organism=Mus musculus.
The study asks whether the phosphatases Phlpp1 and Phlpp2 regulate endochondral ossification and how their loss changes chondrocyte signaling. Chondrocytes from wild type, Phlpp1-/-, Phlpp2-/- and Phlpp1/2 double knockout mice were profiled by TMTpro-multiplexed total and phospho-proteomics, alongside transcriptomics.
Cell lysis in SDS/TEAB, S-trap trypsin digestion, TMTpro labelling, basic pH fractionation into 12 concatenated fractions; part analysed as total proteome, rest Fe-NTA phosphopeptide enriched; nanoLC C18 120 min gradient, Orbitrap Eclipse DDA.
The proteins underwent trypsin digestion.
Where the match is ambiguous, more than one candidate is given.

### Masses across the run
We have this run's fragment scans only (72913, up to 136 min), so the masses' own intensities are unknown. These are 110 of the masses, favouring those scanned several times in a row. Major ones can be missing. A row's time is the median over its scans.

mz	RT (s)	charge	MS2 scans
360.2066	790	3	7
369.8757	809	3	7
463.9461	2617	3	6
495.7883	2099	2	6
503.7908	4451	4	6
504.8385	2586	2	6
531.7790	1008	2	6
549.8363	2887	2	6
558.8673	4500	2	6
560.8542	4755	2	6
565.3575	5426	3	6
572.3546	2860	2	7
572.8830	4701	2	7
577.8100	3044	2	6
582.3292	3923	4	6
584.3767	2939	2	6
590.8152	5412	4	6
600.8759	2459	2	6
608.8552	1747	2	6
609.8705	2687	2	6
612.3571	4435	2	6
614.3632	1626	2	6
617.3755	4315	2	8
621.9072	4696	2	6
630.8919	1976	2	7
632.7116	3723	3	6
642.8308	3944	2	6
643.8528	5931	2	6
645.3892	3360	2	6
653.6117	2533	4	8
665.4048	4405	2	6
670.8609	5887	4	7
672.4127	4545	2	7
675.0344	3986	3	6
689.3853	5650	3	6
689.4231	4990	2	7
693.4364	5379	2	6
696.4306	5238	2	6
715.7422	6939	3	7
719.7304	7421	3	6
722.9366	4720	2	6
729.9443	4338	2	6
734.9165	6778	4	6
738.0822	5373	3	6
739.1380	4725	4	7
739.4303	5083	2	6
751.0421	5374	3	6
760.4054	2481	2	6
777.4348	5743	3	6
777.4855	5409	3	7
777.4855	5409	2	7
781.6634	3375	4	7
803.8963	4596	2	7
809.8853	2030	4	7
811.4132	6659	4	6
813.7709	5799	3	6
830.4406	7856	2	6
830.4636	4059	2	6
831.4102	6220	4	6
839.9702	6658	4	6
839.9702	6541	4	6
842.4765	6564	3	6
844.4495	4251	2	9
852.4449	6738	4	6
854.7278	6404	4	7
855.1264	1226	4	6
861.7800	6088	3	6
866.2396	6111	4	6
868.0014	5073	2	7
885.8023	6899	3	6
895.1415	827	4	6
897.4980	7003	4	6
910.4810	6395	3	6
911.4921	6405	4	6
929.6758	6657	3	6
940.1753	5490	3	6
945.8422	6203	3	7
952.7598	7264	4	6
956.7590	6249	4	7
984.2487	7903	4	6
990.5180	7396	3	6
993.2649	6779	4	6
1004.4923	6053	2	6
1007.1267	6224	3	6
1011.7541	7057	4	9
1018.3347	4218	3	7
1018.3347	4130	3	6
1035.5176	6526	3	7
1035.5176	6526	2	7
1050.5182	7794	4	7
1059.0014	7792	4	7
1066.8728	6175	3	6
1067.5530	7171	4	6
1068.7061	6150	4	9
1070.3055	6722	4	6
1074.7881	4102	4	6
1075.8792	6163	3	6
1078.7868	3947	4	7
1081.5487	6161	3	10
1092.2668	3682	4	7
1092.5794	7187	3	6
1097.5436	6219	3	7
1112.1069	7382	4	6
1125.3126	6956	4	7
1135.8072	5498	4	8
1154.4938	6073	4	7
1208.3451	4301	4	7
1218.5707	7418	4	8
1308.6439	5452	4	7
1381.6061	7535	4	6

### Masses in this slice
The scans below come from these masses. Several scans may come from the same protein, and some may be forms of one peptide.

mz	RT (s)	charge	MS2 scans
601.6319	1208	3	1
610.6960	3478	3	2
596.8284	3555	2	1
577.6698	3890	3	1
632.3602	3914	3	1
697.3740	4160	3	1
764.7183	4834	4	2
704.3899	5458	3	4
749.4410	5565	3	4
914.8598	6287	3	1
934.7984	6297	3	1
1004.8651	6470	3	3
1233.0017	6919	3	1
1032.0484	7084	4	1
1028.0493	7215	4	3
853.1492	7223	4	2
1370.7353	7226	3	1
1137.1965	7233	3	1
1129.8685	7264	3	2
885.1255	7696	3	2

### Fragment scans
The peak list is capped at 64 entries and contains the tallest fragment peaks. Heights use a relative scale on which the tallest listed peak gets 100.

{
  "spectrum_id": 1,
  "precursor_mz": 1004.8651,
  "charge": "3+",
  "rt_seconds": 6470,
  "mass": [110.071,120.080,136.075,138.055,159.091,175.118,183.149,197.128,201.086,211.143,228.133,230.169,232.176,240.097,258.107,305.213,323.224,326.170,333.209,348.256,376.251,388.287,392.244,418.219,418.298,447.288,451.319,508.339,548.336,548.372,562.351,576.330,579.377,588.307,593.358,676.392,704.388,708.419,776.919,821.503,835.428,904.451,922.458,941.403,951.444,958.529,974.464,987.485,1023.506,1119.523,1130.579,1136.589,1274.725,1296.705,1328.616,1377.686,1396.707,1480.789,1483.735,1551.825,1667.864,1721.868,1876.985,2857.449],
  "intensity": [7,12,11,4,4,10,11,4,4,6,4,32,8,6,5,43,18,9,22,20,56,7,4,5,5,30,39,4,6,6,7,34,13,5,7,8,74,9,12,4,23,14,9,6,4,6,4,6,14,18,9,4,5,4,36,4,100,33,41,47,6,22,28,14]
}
Putative peptide: [TMTpro]-AAEQMSTLPIDAPSPLENLEQK[TMTpro] and a sodium ion in place of a proton (+21.982 Da), position not fixed by the fragments
Reliability: strong, 90%
Peak labels: 704.388 [b4], 376.251 [b1], 1551.825 [y11], 305.213 [tag ion], 451.319 [y1], 576.330 [b3], 1480.789 [y10], 447.288 [b2], 1876.985 [y14], 835.428 [b5], 348.256 [a1], 1023.506 [b7], 904.451 [b6-H2O], 579.377 [y2], 183.149 [int LP-CO], 326.170 [int PID], 922.458 [b6], 708.419 [y3], 676.392 [a4], 562.351 [y2-NH3], 211.143 [int LP], 548.336 [a3], 240.097 [int EQ-H2O], 258.107 [int EQ], 821.503 [y4], 1136.589 [b8], 1296.705 [y8], 228.133 [int NL], 201.086 [int AE]

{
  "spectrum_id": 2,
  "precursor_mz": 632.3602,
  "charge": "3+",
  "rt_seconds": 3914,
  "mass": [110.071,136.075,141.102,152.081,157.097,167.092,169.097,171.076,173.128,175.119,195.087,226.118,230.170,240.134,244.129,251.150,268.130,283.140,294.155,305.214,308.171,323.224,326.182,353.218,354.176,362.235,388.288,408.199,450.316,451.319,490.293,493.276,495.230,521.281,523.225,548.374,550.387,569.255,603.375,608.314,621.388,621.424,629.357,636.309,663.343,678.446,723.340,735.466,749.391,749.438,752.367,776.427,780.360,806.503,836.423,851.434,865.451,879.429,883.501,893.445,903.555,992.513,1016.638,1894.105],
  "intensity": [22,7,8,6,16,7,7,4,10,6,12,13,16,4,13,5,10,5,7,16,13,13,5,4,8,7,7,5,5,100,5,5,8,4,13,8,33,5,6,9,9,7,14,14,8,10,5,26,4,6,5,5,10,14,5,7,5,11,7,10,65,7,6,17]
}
Putative peptide: VGSLDNVGHLPAGGAVK[TMTpro]
Reliability: very strong, 99%
Peak labels: 451.319 [y1], 903.555 [y7], 550.387 [y2], 735.466 [y5], 110.071 [H immonium], 157.097 [b2], 305.214 [tag ion], 806.503 [y6], 244.129 [b3], 308.171 [int GHL], 226.118 [b3-H2O], 195.087 [int GH], 879.429 [b9], 678.446 [y4], 141.102 [int PA-CO], 354.176 [int PAGGA], 621.424 [y3], 851.434 [a9], 169.097 [int PA], 167.092 [int GH-CO], 294.155 [int VGH], 992.513 [b10], 1016.638 [y8], 408.199 [int NVGH], 251.150 [int HL], 283.140 [int PAGG], 569.255 [b6-NH3]

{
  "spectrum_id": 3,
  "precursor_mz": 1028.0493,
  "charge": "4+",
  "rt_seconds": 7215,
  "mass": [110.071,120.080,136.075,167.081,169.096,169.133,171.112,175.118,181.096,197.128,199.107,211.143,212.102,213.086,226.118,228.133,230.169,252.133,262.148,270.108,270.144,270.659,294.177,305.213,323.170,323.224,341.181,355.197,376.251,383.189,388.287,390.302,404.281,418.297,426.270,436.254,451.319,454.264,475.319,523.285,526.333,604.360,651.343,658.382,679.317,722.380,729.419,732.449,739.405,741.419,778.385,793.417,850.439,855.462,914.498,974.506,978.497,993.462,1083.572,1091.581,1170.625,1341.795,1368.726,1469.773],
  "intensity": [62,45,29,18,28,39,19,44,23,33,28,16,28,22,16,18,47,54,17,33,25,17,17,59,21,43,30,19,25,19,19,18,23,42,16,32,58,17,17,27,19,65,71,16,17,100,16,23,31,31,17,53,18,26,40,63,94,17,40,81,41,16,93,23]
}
Putative peptide: [TMTpro]-AM[Oxidation]QAAGQIPATALLPTMTPDGLAVTPTPVPVVGSQMTR
Reliability: strong, 90%
Peak labels: 722.380 [b4], 978.497 [b7], 1368.726 [y13], 1091.581 [b8], 651.343 [b3], 974.506 [y9], 305.213 [tag ion], 252.133 [int PAT-H2O], 793.417 [b5], 175.118 [y1], 1170.625 [y11], 914.498 [b7-CH4SO], 270.108 [int PDG], 341.181 [int PATA], 523.285 [b2], 270.144 [int PAT], 376.251 [b1], 1469.773 [y14], 383.189 [int PDGL], 850.439 [b6], 679.317 [y6], 454.264 [int PATAL], 778.385 [y7], 658.382 [b4-CH4SO], 729.419 [b5-CH4SO]

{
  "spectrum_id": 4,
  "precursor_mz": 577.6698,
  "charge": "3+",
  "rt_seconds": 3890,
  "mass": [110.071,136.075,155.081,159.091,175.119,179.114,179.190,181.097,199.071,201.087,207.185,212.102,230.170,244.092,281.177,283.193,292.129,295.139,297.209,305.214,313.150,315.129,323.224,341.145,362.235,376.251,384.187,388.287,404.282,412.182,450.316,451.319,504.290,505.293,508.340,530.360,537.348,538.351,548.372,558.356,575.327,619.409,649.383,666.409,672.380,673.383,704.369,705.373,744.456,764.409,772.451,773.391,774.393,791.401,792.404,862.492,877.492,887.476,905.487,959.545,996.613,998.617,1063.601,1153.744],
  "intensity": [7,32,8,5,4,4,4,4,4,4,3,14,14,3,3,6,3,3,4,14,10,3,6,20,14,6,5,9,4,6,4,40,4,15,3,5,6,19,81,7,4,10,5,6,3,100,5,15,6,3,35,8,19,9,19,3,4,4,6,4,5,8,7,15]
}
Putative peptide: [TMTpro]-GPVDVPGGEAPK[TMTpro]
Reliability: very strong, 99%
Peak labels: 673.383 [b4], 548.372 [y2], 451.319 [y1], 772.451 [b5], 341.145 [int PGGE], 305.214 [tag ion], 362.235 [b1], 212.102 [int PGG], 619.409 [y3], 155.081 [int PG], 558.356 [b3], 412.182 [int PGGEA], 744.456 [a5], 530.360 [a3], 201.087 [int EA], 959.545 [y7], 862.492 [y6], 315.129 [int GGEA], 244.092 [int GGE]
Probable co-eluting peptide: [TMTpro]-AEAESLYQSK[TMTpro], 3+, precursor 578.66. Ions: 505.293 [b2], 538.351 [y2], 666.409 [y3], 705.373 [b4], 792.404 [b5], 905.487 [b6]

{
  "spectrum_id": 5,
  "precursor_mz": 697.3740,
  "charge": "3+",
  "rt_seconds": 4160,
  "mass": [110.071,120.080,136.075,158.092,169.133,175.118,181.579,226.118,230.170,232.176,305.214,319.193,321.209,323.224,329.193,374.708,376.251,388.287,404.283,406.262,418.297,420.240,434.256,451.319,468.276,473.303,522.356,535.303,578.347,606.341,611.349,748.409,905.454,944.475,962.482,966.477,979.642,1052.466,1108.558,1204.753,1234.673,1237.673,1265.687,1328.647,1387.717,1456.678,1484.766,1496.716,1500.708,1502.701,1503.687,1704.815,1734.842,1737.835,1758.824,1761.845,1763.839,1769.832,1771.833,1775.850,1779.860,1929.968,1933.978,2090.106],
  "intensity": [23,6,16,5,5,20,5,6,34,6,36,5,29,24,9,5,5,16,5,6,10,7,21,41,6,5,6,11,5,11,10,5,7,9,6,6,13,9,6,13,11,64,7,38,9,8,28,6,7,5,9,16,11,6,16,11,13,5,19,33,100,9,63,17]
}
Putative peptide: [TMTpro]-ETAPPTETNLGMAK[TMTpro], carrying a sodium ion in place of a proton (+21.982 Da) at an undetermined site
Reliability: weak, 40%
Peak labels: 451.319 [y1], 305.214 [tag ion], 1484.766 [y11], 434.256 [b1], 2090.106 [p], 606.341 [b3], 535.303 [b2], 1387.717 [y10], 522.356 [y2], 406.262 [a1], 578.347 [a3]

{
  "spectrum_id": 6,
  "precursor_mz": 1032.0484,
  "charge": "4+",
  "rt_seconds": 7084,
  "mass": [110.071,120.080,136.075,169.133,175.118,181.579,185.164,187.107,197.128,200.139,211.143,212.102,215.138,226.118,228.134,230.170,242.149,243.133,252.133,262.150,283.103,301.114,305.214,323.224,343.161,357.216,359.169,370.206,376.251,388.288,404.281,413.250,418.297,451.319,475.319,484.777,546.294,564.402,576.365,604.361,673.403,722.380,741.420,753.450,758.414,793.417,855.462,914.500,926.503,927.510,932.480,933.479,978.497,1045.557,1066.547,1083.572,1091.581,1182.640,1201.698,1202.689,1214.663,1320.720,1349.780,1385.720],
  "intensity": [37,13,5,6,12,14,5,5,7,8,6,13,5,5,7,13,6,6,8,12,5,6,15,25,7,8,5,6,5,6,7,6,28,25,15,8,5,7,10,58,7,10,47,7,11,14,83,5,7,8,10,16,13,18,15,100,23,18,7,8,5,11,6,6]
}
Putative peptide: [TMTpro]-AM[Oxidation]QAAGQIPATALLPTMTPDGLAVTPTPVPVVGSQM[Oxidation]TR
Reliability: weak, 45%
Also possible: [TMTpro]-AM[Oxidation]QAAGQIPATALLPTM[Oxidation]TPDGLAVTPTPVPVVGSQMTR, very weak, 15%
Peak labels, taking the likeliest candidate: 1091.581 [b8], 305.214 [tag ion], 793.417 [b5], 212.102 [y3++], 978.497 [b7], 175.118 [y1], 1320.720 [y13-CH4SO], 722.380 [b4], 927.510 [y9-CH4SO iso1], 926.503 [y9-CH4SO], 376.251 [b1], 914.500 [b7-CH4SO]

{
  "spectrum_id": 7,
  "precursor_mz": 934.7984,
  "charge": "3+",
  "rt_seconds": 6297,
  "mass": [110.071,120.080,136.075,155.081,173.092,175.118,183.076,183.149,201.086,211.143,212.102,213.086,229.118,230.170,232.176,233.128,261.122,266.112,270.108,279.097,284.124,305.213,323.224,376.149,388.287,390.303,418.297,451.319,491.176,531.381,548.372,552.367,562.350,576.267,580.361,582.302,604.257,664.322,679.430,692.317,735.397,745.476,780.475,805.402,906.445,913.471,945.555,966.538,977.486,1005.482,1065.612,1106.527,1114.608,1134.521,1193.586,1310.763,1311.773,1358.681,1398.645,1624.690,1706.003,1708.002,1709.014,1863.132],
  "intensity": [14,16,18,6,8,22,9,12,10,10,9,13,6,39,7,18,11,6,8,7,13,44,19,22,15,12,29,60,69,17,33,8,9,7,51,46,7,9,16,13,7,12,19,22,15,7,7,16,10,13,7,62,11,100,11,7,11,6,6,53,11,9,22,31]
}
Putative peptide: RDFMAALEAEPYDDIVGETVEK[TMTpro]
Reliability: very strong, 99%
Peak labels: 1134.521 [b10], 491.176 [int PYDD], 1106.527 [a10], 451.319 [y1], 1624.690 [b14], 580.361 [y2], 305.213 [tag ion], 805.402 [b7], 376.149 [int PYD], 780.475 [y4], 136.075 [Y immonium], 120.080 [F immonium], 679.430 [y3], 966.538 [y6], 692.317 [b6], 1005.482 [b9], 977.486 [a9], 562.350 [y2-H2O], 664.322 [a6], 1065.612 [y7], 604.257 [b5-NH3]

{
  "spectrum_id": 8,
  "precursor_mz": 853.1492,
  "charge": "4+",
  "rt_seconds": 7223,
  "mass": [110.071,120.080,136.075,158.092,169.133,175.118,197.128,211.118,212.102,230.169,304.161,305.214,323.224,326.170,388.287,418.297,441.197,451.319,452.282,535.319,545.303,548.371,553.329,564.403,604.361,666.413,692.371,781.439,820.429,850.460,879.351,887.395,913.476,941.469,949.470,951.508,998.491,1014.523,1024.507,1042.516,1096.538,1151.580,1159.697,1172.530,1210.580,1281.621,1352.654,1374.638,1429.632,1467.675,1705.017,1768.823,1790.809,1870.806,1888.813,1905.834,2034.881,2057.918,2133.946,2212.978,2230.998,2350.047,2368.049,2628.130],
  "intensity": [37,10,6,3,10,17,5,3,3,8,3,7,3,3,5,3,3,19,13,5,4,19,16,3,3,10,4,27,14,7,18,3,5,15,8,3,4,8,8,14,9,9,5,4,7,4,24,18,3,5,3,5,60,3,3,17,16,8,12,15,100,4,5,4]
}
Putative peptide: [TMTpro]-FTLDC[Carbamidomethyl]THPVEDGIMDAANFEQFLQER with a sodium ion in place of a proton (+21.982 Da); the site is not settled
Reliability: strong, 90%
Peak labels: 2230.998 [y19], 110.071 [H immonium], 781.439 [b4], 1352.654 [y11], 175.118 [y1], 1905.834 [y16], 553.329 [b2], 2034.881 [y17], 2212.978 [y19-H2O], 941.469 [b5], 1042.516 [b6], 820.429 [y6], 452.282 [b1], 2133.946 [y18], 120.080 [F immonium], 169.133 [int PV-CO], 666.413 [b3], 1096.538 [y8], 2057.918 [b15], 949.470 [y7], 1024.507 [b6-H2O], 1014.523 [a6], 305.214 [tag ion], 1210.580 [y9], 197.128 [int PV], 2368.049 [y20], 913.476 [a5], 1467.675 [y12], 535.319 [b2-H2O], 1768.823 [y15], 692.371 [y5], 2350.047 [y20-H2O], 1281.621 [y10], 545.303 [y4], 326.170 [int PVE], 304.161 [y2], 158.092 [y1-NH3], 1888.813 [y16-NH3]

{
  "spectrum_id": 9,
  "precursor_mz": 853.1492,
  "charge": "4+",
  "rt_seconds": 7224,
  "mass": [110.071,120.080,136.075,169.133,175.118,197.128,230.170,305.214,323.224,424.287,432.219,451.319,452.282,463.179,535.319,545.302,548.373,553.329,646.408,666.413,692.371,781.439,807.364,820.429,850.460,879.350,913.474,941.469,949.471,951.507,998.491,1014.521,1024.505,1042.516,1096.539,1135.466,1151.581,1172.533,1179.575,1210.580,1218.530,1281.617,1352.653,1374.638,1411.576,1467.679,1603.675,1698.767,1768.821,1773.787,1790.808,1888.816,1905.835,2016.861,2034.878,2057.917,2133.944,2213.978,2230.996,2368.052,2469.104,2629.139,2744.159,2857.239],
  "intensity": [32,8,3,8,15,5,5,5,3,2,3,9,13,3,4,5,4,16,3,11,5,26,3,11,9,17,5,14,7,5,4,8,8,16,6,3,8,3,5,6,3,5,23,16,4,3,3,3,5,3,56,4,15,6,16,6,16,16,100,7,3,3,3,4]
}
Putative peptide: no peptide assigned

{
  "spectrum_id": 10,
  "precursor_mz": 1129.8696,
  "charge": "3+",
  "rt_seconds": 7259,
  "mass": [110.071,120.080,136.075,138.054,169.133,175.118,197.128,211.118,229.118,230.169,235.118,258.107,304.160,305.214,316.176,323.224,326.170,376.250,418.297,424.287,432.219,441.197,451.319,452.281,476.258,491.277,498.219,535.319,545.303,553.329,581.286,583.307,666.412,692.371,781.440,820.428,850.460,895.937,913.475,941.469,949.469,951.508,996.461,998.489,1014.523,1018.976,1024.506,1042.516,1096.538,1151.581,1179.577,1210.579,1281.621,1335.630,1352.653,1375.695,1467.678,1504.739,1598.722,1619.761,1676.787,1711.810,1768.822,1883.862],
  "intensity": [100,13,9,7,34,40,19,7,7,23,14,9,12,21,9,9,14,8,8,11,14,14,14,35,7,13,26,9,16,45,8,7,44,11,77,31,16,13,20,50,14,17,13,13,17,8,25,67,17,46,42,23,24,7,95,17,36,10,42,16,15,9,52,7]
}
Relative to scan 8, the neutral mass is about 21.98 Da lighter. Shared peaks include scan 8's y6, y7, y8, y9, y10, y11, y12 and y15. Moved by the same mass: scan 8's y16 to 1883.862.
Putative peptide: [TMTpro]-FTLDC[Carbamidomethyl]THPVEDGIMDAANFEQFLQER
Reliability: very strong, 99%
Peak labels: 110.071 [H immonium], 1352.653 [y11], 781.440 [b4], 1042.516 [b6], 1768.822 [y15], 941.469 [b5], 1151.581 [a7], 553.329 [b2], 666.412 [b3], 1179.577 [b7], 1598.722 [y13], 175.118 [y1], 1467.678 [y12], 452.281 [b1], 169.133 [int PV-CO], 820.428 [y6], 498.219 [int PVEDG], 1024.506 [b6-H2O], 1281.621 [y10], 1210.579 [y9], 305.214 [tag ion], 913.475 [a5], 197.128 [int PV], 1096.538 [y8], 1375.695 [b9], 1014.523 [a6], 545.303 [y4], 1619.761 [b11], 1676.787 [b12], 326.170 [int PVE], 235.118 [int HP], 949.469 [y7], 441.197 [int PVED], 432.219 [y3], 120.080 [F immonium], 304.160 [y2], 692.371 [y5], 424.287 [a1], 1504.739 [b10], 1711.810 [y14], 258.107 [int EQ], 535.319 [b2-H2O], 581.286 [b7-H2O++], 1883.862 [y16], 229.118 [int LD], 1335.630 [y11-NH3]

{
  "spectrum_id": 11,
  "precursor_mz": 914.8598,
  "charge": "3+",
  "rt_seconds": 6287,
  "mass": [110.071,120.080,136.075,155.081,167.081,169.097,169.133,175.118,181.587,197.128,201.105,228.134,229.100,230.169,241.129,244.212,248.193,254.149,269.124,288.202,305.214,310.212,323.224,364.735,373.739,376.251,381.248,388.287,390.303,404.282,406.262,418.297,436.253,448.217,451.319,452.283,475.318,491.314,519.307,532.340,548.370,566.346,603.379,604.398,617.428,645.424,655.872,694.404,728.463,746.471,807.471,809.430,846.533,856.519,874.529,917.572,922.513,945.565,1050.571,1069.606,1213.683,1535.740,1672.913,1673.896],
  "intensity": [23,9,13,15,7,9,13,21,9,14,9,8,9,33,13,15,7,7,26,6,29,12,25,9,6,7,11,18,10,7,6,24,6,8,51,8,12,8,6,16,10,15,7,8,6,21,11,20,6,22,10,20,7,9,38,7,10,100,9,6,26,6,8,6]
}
Putative peptide: [TMTpro]-LGGLTQAPGNPVLAVQIN[Deamidated]QDK[TMTpro]
Reliability: very strong, 99%
Peak labels: 945.565 [b7], 451.319 [y1], 874.529 [b6], 305.214 [tag ion], 269.124 [int PGN], 1213.683 [b10], 418.297 [b1], 746.471 [b5], 645.424 [b4], 809.430 [y4], 694.404 [y3], 532.340 [b3], 566.346 [y2], 155.081 [int PG], 197.128 [int PV], 169.133 [int PV-CO], 310.212 [int PVL], 475.318 [b2], 381.248 [int PVLA], 390.303 [a1], 922.513 [y5], 1050.571 [y6], 169.097 [int AP], 856.519 [b6-H2O], 228.134 [int VQ], 917.572 [a7], 846.533 [a6], 728.463 [b5-H2O], 617.428 [a4]

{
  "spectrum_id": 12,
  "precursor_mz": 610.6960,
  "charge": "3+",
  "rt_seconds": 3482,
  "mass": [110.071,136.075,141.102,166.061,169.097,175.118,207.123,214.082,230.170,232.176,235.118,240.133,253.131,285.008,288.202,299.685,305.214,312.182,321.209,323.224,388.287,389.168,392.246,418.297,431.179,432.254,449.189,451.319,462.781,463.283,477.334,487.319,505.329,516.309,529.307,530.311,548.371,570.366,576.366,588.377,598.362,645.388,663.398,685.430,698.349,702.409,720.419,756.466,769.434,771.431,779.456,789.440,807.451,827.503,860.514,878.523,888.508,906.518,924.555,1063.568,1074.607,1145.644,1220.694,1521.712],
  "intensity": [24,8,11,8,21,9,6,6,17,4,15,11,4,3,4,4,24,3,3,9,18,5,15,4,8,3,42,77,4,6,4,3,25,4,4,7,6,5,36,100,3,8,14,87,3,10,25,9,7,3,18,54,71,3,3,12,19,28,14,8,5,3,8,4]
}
Putative peptide: [TMTpro]-SLASGSVPAAPHK[TMTpro]
Reliability: very strong, 99%
Peak labels: 588.377 [y2], 685.430 [y3], 451.319 [y1], 807.451 [b6], 789.440 [b6-H2O], 576.366 [b3], 906.518 [b7], 720.419 [b5], 505.329 [b2], 305.214 [tag ion], 110.071 [H immonium], 169.097 [int PA], 888.508 [b7-H2O], 779.456 [a6], 235.118 [int PH], 392.246 [b1], 663.398 [b4], 924.555 [y6], 878.523 [a7], 240.133 [int PAA], 141.102 [int PA-CO], 702.409 [b5-H2O], 756.466 [y4], 645.388 [b4-H2O], 207.123 [int PH-CO], 548.371 [a3], 570.366 [y2-H2O], 1074.607 [b9], 462.781 [y6++], 477.334 [a2], 827.503 [y5], 487.319 [b2-H2O], 1145.644 [b10]

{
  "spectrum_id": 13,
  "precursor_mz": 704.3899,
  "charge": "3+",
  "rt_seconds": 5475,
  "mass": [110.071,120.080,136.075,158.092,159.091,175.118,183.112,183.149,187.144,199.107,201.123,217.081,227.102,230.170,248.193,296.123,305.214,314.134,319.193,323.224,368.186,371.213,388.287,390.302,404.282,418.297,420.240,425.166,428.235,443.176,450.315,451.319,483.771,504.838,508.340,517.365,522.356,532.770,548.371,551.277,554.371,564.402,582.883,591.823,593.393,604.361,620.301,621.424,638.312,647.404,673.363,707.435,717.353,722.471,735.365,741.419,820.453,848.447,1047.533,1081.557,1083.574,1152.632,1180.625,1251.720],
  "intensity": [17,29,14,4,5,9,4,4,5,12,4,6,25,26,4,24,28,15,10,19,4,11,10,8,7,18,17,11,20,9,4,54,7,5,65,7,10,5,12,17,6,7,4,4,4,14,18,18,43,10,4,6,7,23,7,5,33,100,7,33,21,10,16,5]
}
Putative peptide: [TMTpro]-DMSPLPESEVTLGK[TMTpro]
Reliability: very strong, 99%
Peak labels: 848.447 [b5], 508.340 [y2], 451.319 [y1], 638.312 [b3], 820.453 [a5], 305.214 [tag ion], 296.123 [int PES-H2O], 722.471 [y4], 621.424 [y3], 620.301 [b3-H2O], 551.277 [b2], 420.240 [b1], 314.134 [int PES], 443.176 [int PESE], 735.365 [b4], 717.353 [b4-H2O]

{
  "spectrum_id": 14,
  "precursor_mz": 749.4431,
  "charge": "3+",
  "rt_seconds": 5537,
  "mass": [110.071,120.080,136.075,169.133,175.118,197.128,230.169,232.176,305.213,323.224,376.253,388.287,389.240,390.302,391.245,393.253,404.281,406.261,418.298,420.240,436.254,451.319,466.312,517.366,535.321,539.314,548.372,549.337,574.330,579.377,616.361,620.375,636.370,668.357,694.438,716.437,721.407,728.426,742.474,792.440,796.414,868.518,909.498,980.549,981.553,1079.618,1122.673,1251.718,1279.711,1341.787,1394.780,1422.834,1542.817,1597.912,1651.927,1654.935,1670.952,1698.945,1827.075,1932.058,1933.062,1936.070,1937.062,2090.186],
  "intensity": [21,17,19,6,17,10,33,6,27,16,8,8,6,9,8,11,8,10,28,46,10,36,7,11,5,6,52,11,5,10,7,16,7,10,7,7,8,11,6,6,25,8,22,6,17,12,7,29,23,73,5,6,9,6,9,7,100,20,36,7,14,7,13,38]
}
Putative peptide: [TMTpro]-DPVLRPGVLGNFEPK[TMTpro]
Reliability: moderate, 65%
Also possible: [TMTpro]-YAEQLPVAQIIHQK[TMTpro], very weak, 10%
Peak labels, taking the likeliest candidate: 1670.952 [a13], 548.372 [y2], 420.240 [b1], 451.319 [y1], 1827.075 [y14], 305.213 [tag ion], 1698.945 [b13], 120.080 [F immonium], 868.518 [b5-NH3], 466.312 [int PVLR], 616.361 [b3], 1422.834 [b11]

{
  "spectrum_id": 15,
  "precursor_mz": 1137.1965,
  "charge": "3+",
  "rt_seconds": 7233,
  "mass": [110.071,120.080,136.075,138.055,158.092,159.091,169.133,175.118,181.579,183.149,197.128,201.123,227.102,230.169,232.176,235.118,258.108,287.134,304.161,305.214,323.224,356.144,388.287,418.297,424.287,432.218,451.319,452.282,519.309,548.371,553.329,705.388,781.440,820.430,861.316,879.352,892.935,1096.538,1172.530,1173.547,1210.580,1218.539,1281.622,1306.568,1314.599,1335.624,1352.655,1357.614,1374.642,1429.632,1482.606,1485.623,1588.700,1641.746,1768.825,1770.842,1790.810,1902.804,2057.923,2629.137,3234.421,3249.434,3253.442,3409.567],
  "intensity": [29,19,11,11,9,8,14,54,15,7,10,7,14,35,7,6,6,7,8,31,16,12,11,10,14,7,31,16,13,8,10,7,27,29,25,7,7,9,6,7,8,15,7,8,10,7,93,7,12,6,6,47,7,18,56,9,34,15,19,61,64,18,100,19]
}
Putative peptide: [TMTpro]-FTLDC[Carbamidomethyl]THPVEDGIMDAANFEQFLQER + a sodium ion in place of a proton (+21.982 Da) (site open)
Reliability: weak, 40%
Peak labels: 1352.655 [y11], 2629.137 [y22], 1768.825 [y15], 175.118 [y1], 305.214 [tag ion], 110.071 [H immonium], 820.430 [y6], 781.440 [b4], 3409.567 [p], 2057.923 [b15], 120.080 [F immonium], 1641.746 [b11], 452.282 [b1], 169.133 [int PV-CO], 424.287 [a1], 553.329 [b2], 197.128 [int PV], 158.092 [y1-NH3], 1096.538 [y8], 304.161 [y2], 1306.568 [y22-NH3++], 1210.580 [y9], 1281.622 [y10], 287.134 [y2-NH3], 432.218 [y3], 1335.624 [y11-NH3], 258.108 [int EQ], 235.118 [int HP]

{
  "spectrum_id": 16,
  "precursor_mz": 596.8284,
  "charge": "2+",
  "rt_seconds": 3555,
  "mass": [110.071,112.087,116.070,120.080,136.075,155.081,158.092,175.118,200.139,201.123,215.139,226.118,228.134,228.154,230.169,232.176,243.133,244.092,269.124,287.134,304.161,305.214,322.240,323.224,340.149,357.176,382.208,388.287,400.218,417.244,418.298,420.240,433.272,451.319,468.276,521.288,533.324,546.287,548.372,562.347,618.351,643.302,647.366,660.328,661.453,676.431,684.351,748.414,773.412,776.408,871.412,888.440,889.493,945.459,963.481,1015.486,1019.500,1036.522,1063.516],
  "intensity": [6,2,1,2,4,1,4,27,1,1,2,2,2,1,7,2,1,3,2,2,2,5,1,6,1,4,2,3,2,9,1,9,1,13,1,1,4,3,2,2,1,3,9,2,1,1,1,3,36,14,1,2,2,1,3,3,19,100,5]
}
Putative peptide: [TMTpro]-DLNELER
Reliability: very strong, 99%
Peak labels: 773.412 [y6], 175.118 [y1], 776.408 [b4], 420.240 [b1], 647.366 [b3], 417.244 [y3], 305.214 [tag ion], 357.176 [int LNE], 533.324 [b2], 158.092 [y1-NH3], 643.302 [y5-NH3], 748.414 [a4], 546.287 [y4], 304.161 [y2], 287.134 [y2-NH3], 660.328 [y5], 889.493 [b5], 400.218 [y3-NH3], 112.087 [R-NH3 immonium]

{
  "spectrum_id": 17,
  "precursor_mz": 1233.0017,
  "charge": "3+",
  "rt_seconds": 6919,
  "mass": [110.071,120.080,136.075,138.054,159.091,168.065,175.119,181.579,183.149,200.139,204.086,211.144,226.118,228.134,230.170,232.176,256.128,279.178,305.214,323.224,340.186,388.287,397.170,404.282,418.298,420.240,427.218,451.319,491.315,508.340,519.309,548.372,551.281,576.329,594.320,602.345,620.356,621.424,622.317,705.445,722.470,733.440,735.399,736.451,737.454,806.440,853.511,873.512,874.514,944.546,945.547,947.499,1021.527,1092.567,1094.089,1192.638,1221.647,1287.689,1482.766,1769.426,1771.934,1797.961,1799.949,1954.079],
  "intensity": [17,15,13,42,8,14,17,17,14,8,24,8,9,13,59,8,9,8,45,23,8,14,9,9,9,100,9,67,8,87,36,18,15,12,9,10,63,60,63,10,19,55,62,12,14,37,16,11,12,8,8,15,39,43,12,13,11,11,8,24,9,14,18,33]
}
Putative peptide: [TMTpro]-DVTLPLEAERPLVTDMTPSLETEMTLGK[TMTpro] via the M+2 peak
Reliability: strong, 90%
Peak labels: 420.240 [b1], 508.340 [y2], 451.319 [y1], 620.356 [b3], 621.424 [y3], 733.440 [b4], 305.214 [tag ion], 519.309 [b2], 1954.079 [b15], 722.470 [y4], 853.511 [y5], 602.345 [b3-H2O], 705.445 [y4-NH3], 427.218 [int PSLE], 340.186 [int PLE], 491.315 [a2]

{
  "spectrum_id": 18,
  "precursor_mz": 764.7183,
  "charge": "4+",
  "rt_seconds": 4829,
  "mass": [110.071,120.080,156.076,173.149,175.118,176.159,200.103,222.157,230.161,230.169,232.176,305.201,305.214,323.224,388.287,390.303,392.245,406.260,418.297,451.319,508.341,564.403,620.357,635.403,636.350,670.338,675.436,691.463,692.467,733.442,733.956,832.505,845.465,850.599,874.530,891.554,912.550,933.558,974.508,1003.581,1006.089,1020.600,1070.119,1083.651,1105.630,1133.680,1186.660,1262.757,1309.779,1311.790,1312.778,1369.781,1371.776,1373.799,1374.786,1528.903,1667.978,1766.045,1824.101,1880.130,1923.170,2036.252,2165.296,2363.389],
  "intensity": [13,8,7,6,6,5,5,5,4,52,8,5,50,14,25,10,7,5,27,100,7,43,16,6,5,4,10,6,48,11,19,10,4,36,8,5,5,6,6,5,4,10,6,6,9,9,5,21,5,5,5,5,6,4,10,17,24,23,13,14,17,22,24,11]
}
Putative peptide: [TMTpro]-LK[TMTpro]PAEDK[TMTpro]EVLEQAQIK[TMTpro]
Reliability: very strong, 99%
Peak labels: 451.319 [y1], 305.214 [tag ion], 692.467 [y3], 564.403 [y2], 850.599 [b2], 418.297 [b1], 2165.296 [b11], 2036.252 [b10], 1262.757 [b6], 1923.170 [b9], 1824.101 [b8], 390.303 [a1], 1020.600 [y6], 675.436 [y3-NH3], 1133.680 [y7], 874.530 [y5-NH3], 974.508 [int PAEDK[TMTpro]E], 912.550 [b8++], 1003.581 [y6-NH3], 200.103 [int QA], 891.554 [y5], 845.465 [int PAEDK[TMTpro]]

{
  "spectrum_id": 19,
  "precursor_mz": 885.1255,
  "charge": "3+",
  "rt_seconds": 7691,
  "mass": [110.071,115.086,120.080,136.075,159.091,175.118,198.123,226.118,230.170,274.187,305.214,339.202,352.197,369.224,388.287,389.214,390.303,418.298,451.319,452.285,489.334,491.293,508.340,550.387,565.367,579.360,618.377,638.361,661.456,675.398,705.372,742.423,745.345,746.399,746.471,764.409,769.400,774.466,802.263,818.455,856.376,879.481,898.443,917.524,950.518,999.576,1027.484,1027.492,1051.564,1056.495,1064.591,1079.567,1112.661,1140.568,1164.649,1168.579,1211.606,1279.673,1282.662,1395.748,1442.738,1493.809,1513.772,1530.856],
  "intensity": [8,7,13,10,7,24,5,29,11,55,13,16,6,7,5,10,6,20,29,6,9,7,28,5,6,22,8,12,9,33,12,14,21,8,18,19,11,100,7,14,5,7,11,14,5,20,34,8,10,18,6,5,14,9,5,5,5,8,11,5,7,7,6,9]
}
Putative peptide: [TMTpro]-WFMEEIAYDITAHYPLPPR
Reliability: strong, 90%
Peak labels: 175.118 [y1], 579.360 [y5], 742.423 [y6], 120.080 [F immonium], 305.214 [tag ion], 638.361 [b2], 898.443 [b4], 769.400 [b3], 136.075 [Y immonium], 1051.564 [y9], 1140.568 [b6], 110.071 [H immonium], 1279.673 [y11], 1027.492 [b5], 879.481 [y7], 1442.738 [y12], 369.224 [y3], 159.091 [W immonium], 491.293 [b1], 352.197 [y3-NH3], 1513.772 [y13], 1164.649 [y10], 950.518 [y8], 1211.606 [b7]

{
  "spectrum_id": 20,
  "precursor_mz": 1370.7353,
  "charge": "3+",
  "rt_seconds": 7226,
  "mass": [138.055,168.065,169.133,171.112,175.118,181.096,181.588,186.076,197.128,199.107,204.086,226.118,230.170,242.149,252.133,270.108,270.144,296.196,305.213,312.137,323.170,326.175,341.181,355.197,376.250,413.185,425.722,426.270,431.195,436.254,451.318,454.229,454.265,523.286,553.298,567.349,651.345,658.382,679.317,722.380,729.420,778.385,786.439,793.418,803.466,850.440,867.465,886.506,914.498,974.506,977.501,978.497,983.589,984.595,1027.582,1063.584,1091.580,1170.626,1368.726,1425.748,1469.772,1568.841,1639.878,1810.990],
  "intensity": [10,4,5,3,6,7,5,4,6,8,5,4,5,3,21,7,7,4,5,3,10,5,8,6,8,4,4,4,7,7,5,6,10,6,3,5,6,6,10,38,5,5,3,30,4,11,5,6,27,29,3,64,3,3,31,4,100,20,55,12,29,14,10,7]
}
Putative peptide: [TMTpro]-AM[Oxidation]QAAGQIPATALLPTMTPDGLAVTPTPVPVVGSQMTR via the M+1 peak
Reliability: strong, 90%
Peak labels: 1091.580 [b8], 978.497 [b7], 1368.726 [y13], 722.380 [b4], 1027.582 [b8-CH4SO], 793.418 [b5], 1469.772 [y14], 974.506 [y9], 914.498 [b7-CH4SO], 252.133 [int PAT-H2O], 1170.626 [y11], 1568.841 [y15], 1425.748 [y28++], 850.440 [b6], 1639.878 [y16], 454.265 [int PATAL], 679.317 [y6], 376.250 [b1], 199.107 [int PT], 341.181 [int PATA], 270.108 [int PDG], 431.195 [int PTMT], 270.144 [int PAT], 181.096 [int PT-H2O], 651.345 [b3], 175.118 [y1], 197.128 [int PV], 523.286 [b2], 658.382 [b4-CH4SO], 454.229 [int PDGLA], 729.420 [b5-CH4SO], 169.133 [int PV-CO], 778.385 [y7], 305.213 [tag ion], 567.349 [int PATALL], 1063.584 [a8], 296.196 [int VPV], 242.149 [int QI], 553.298 [int PDGLAV], 171.112 [int GL], 786.439 [b6-CH4SO]

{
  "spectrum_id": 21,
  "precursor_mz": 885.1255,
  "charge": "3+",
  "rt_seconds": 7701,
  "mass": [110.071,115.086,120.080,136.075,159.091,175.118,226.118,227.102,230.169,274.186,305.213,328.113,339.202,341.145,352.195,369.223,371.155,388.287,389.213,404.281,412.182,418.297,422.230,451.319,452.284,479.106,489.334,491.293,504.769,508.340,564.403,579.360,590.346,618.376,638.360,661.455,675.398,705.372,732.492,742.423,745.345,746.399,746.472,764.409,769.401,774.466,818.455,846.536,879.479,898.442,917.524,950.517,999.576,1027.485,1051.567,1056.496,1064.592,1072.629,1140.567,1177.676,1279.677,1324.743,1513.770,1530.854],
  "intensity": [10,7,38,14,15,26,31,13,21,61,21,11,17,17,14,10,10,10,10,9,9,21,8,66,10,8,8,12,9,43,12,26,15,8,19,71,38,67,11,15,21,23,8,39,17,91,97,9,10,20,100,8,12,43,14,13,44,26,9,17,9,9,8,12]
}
The same precursor as scan 19 and at about the same time. The peaks in common include scan 19's y3, y5, y6, y7, y8, y9, y11 and y13.
Putative peptide: [TMTpro]-WFMEEIAYDITAHYPLPPR
Reliability: strong, 90%
Peak labels: 1027.485 [b5], 120.080 [F immonium], 175.118 [y1], 579.360 [y5], 305.213 [tag ion], 898.442 [b4], 638.360 [b2], 769.401 [b3], 742.423 [y6], 159.091 [W immonium], 352.195 [y3-NH3], 136.075 [Y immonium], 1051.567 [y9], 491.293 [b1], 110.071 [H immonium], 369.223 [y3], 879.479 [y7], 1279.677 [y11], 1140.567 [b6], 950.517 [y8], 1513.770 [y13]

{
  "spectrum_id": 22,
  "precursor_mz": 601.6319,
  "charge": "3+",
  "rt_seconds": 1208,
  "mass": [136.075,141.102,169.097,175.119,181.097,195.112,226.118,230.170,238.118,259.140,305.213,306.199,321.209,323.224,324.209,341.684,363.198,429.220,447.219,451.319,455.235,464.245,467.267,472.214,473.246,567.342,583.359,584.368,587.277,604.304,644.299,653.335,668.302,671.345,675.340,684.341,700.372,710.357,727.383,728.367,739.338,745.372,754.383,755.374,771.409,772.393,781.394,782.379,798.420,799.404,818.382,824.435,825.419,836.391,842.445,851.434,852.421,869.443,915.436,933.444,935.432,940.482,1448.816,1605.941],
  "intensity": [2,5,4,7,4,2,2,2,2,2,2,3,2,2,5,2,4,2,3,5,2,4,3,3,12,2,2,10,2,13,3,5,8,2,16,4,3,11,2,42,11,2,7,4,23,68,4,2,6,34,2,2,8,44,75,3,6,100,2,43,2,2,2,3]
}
Putative peptide: RNTTPTGAAPPAGM[Oxidation]TSTR
Reliability: very strong, 99%
Peak labels: 869.443 [y9-CH4SO], 772.393 [y8-CH4SO], 836.391 [y8], 933.444 [y9], 728.367 [b7], 799.404 [b8], 771.409 [a8], 675.340 [y7-CH4SO], 604.304 [y6-CH4SO], 473.246 [b4], 710.357 [b7-H2O], 739.338 [y7], 668.302 [y6], 175.119 [y1], 653.335 [b6-H2O], 781.394 [b8-H2O], 363.198 [y3], 464.245 [y4], 700.372 [a7], 447.219 [y4-NH3], 915.436 [y9-H2O], 818.382 [y8-H2O], 259.140 [y2-NH3], 671.345 [b6], 455.235 [b4-H2O], 782.379 [b8-NH3], 940.482 [y10-CH4SO], 226.118 [int PAG]

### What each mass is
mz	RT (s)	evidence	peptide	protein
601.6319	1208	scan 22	RNTTPTGAAPPAGM[Oxidation]TSTR	Map4
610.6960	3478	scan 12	[TMTpro]-SLASGSVPAAPHK[TMTpro]	Map4
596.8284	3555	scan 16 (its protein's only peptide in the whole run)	[TMTpro]-DLNELER	Med27 (rests on one peptide)
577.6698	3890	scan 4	[TMTpro]-GPVDVPGGEAPK[TMTpro]	Slc38a10
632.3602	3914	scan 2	VGSLDNVGHLPAGGAVK[TMTpro]	Map4
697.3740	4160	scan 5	[TMTpro]-ETAPPTETNLGMAK[TMTpro] with a sodium ion in place of a proton (+21.982 Da); the site is not settled (only a guess)	Map4, if the peptide is right
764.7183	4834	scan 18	[TMTpro]-LK[TMTpro]PAEDK[TMTpro]EVLEQAQIK[TMTpro]	Slc38a10
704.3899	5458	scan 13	[TMTpro]-DMSPLPESEVTLGK[TMTpro]	Map4
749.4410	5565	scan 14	[TMTpro]-DPVLRPGVLGNFEPK[TMTpro] (uncertain)	Galnt7, if the peptide is right
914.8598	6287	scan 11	[TMTpro]-LGGLTQAPGNPVLAVQIN[Deamidated]QDK[TMTpro]	U2af2
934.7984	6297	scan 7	RDFMAALEAEPYDDIVGETVEK[TMTpro]	Map4
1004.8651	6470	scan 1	[TMTpro]-AAEQMSTLPIDAPSPLENLEQK[TMTpro], carrying a sodium ion in place of a proton (+21.982 Da) at an undetermined site	Map4
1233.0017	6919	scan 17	[TMTpro]-DVTLPLEAERPLVTDMTPSLETEMTLGK[TMTpro] via the M+2 peak	Map4
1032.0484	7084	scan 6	[TMTpro]-AM[Oxidation]QAAGQIPATALLPTMTPDGLAVTPTPVPVVGSQM[Oxidation]TR (only a guess)	U2af2, if the peptide is right
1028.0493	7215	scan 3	[TMTpro]-AM[Oxidation]QAAGQIPATALLPTMTPDGLAVTPTPVPVVGSQMTR	U2af2
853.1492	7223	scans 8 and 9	[TMTpro]-FTLDC[Carbamidomethyl]THPVEDGIMDAANFEQFLQER plus a sodium ion in place of a proton (+21.982 Da), site not determined	Rpl22
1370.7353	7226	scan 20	[TMTpro]-AM[Oxidation]QAAGQIPATALLPTMTPDGLAVTPTPVPVVGSQMTR via the M+1 peak	U2af2
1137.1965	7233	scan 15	[TMTpro]-FTLDC[Carbamidomethyl]THPVEDGIMDAANFEQFLQER plus a sodium ion in place of a proton (+21.982 Da), site not determined (only a guess)	Rpl22, if the peptide is right
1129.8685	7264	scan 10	[TMTpro]-FTLDC[Carbamidomethyl]THPVEDGIMDAANFEQFLQER	Rpl22
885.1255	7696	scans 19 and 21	[TMTpro]-WFMEEIAYDITAHYPLPPR	Galnt7

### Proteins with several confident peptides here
- Scans 1, 2, 7, 12, 13, 17 and 22: 7 peptides of Microtubule-associated protein 4 (Map4, P27546). These scans cover residues 23-44, 431-458, 473-486, 604-625, 713-725, 844-861 and 1044-1060 of its 1125 residues. Scan 5 may belong here too.
- Scans 3, 11 and 20: 2 peptides of Splicing factor U2AF 65 kDa subunit (U2af2, P26369). These scans cover residues 109-146 and 175-195 of its 475 residues. Scan 6 may belong here too.
- Scans 4 and 18: 2 peptides of Solute carrier family 38 member 10 (Slc38a10, Q5I012). These scans cover residues 445-472 of its 1090 residues.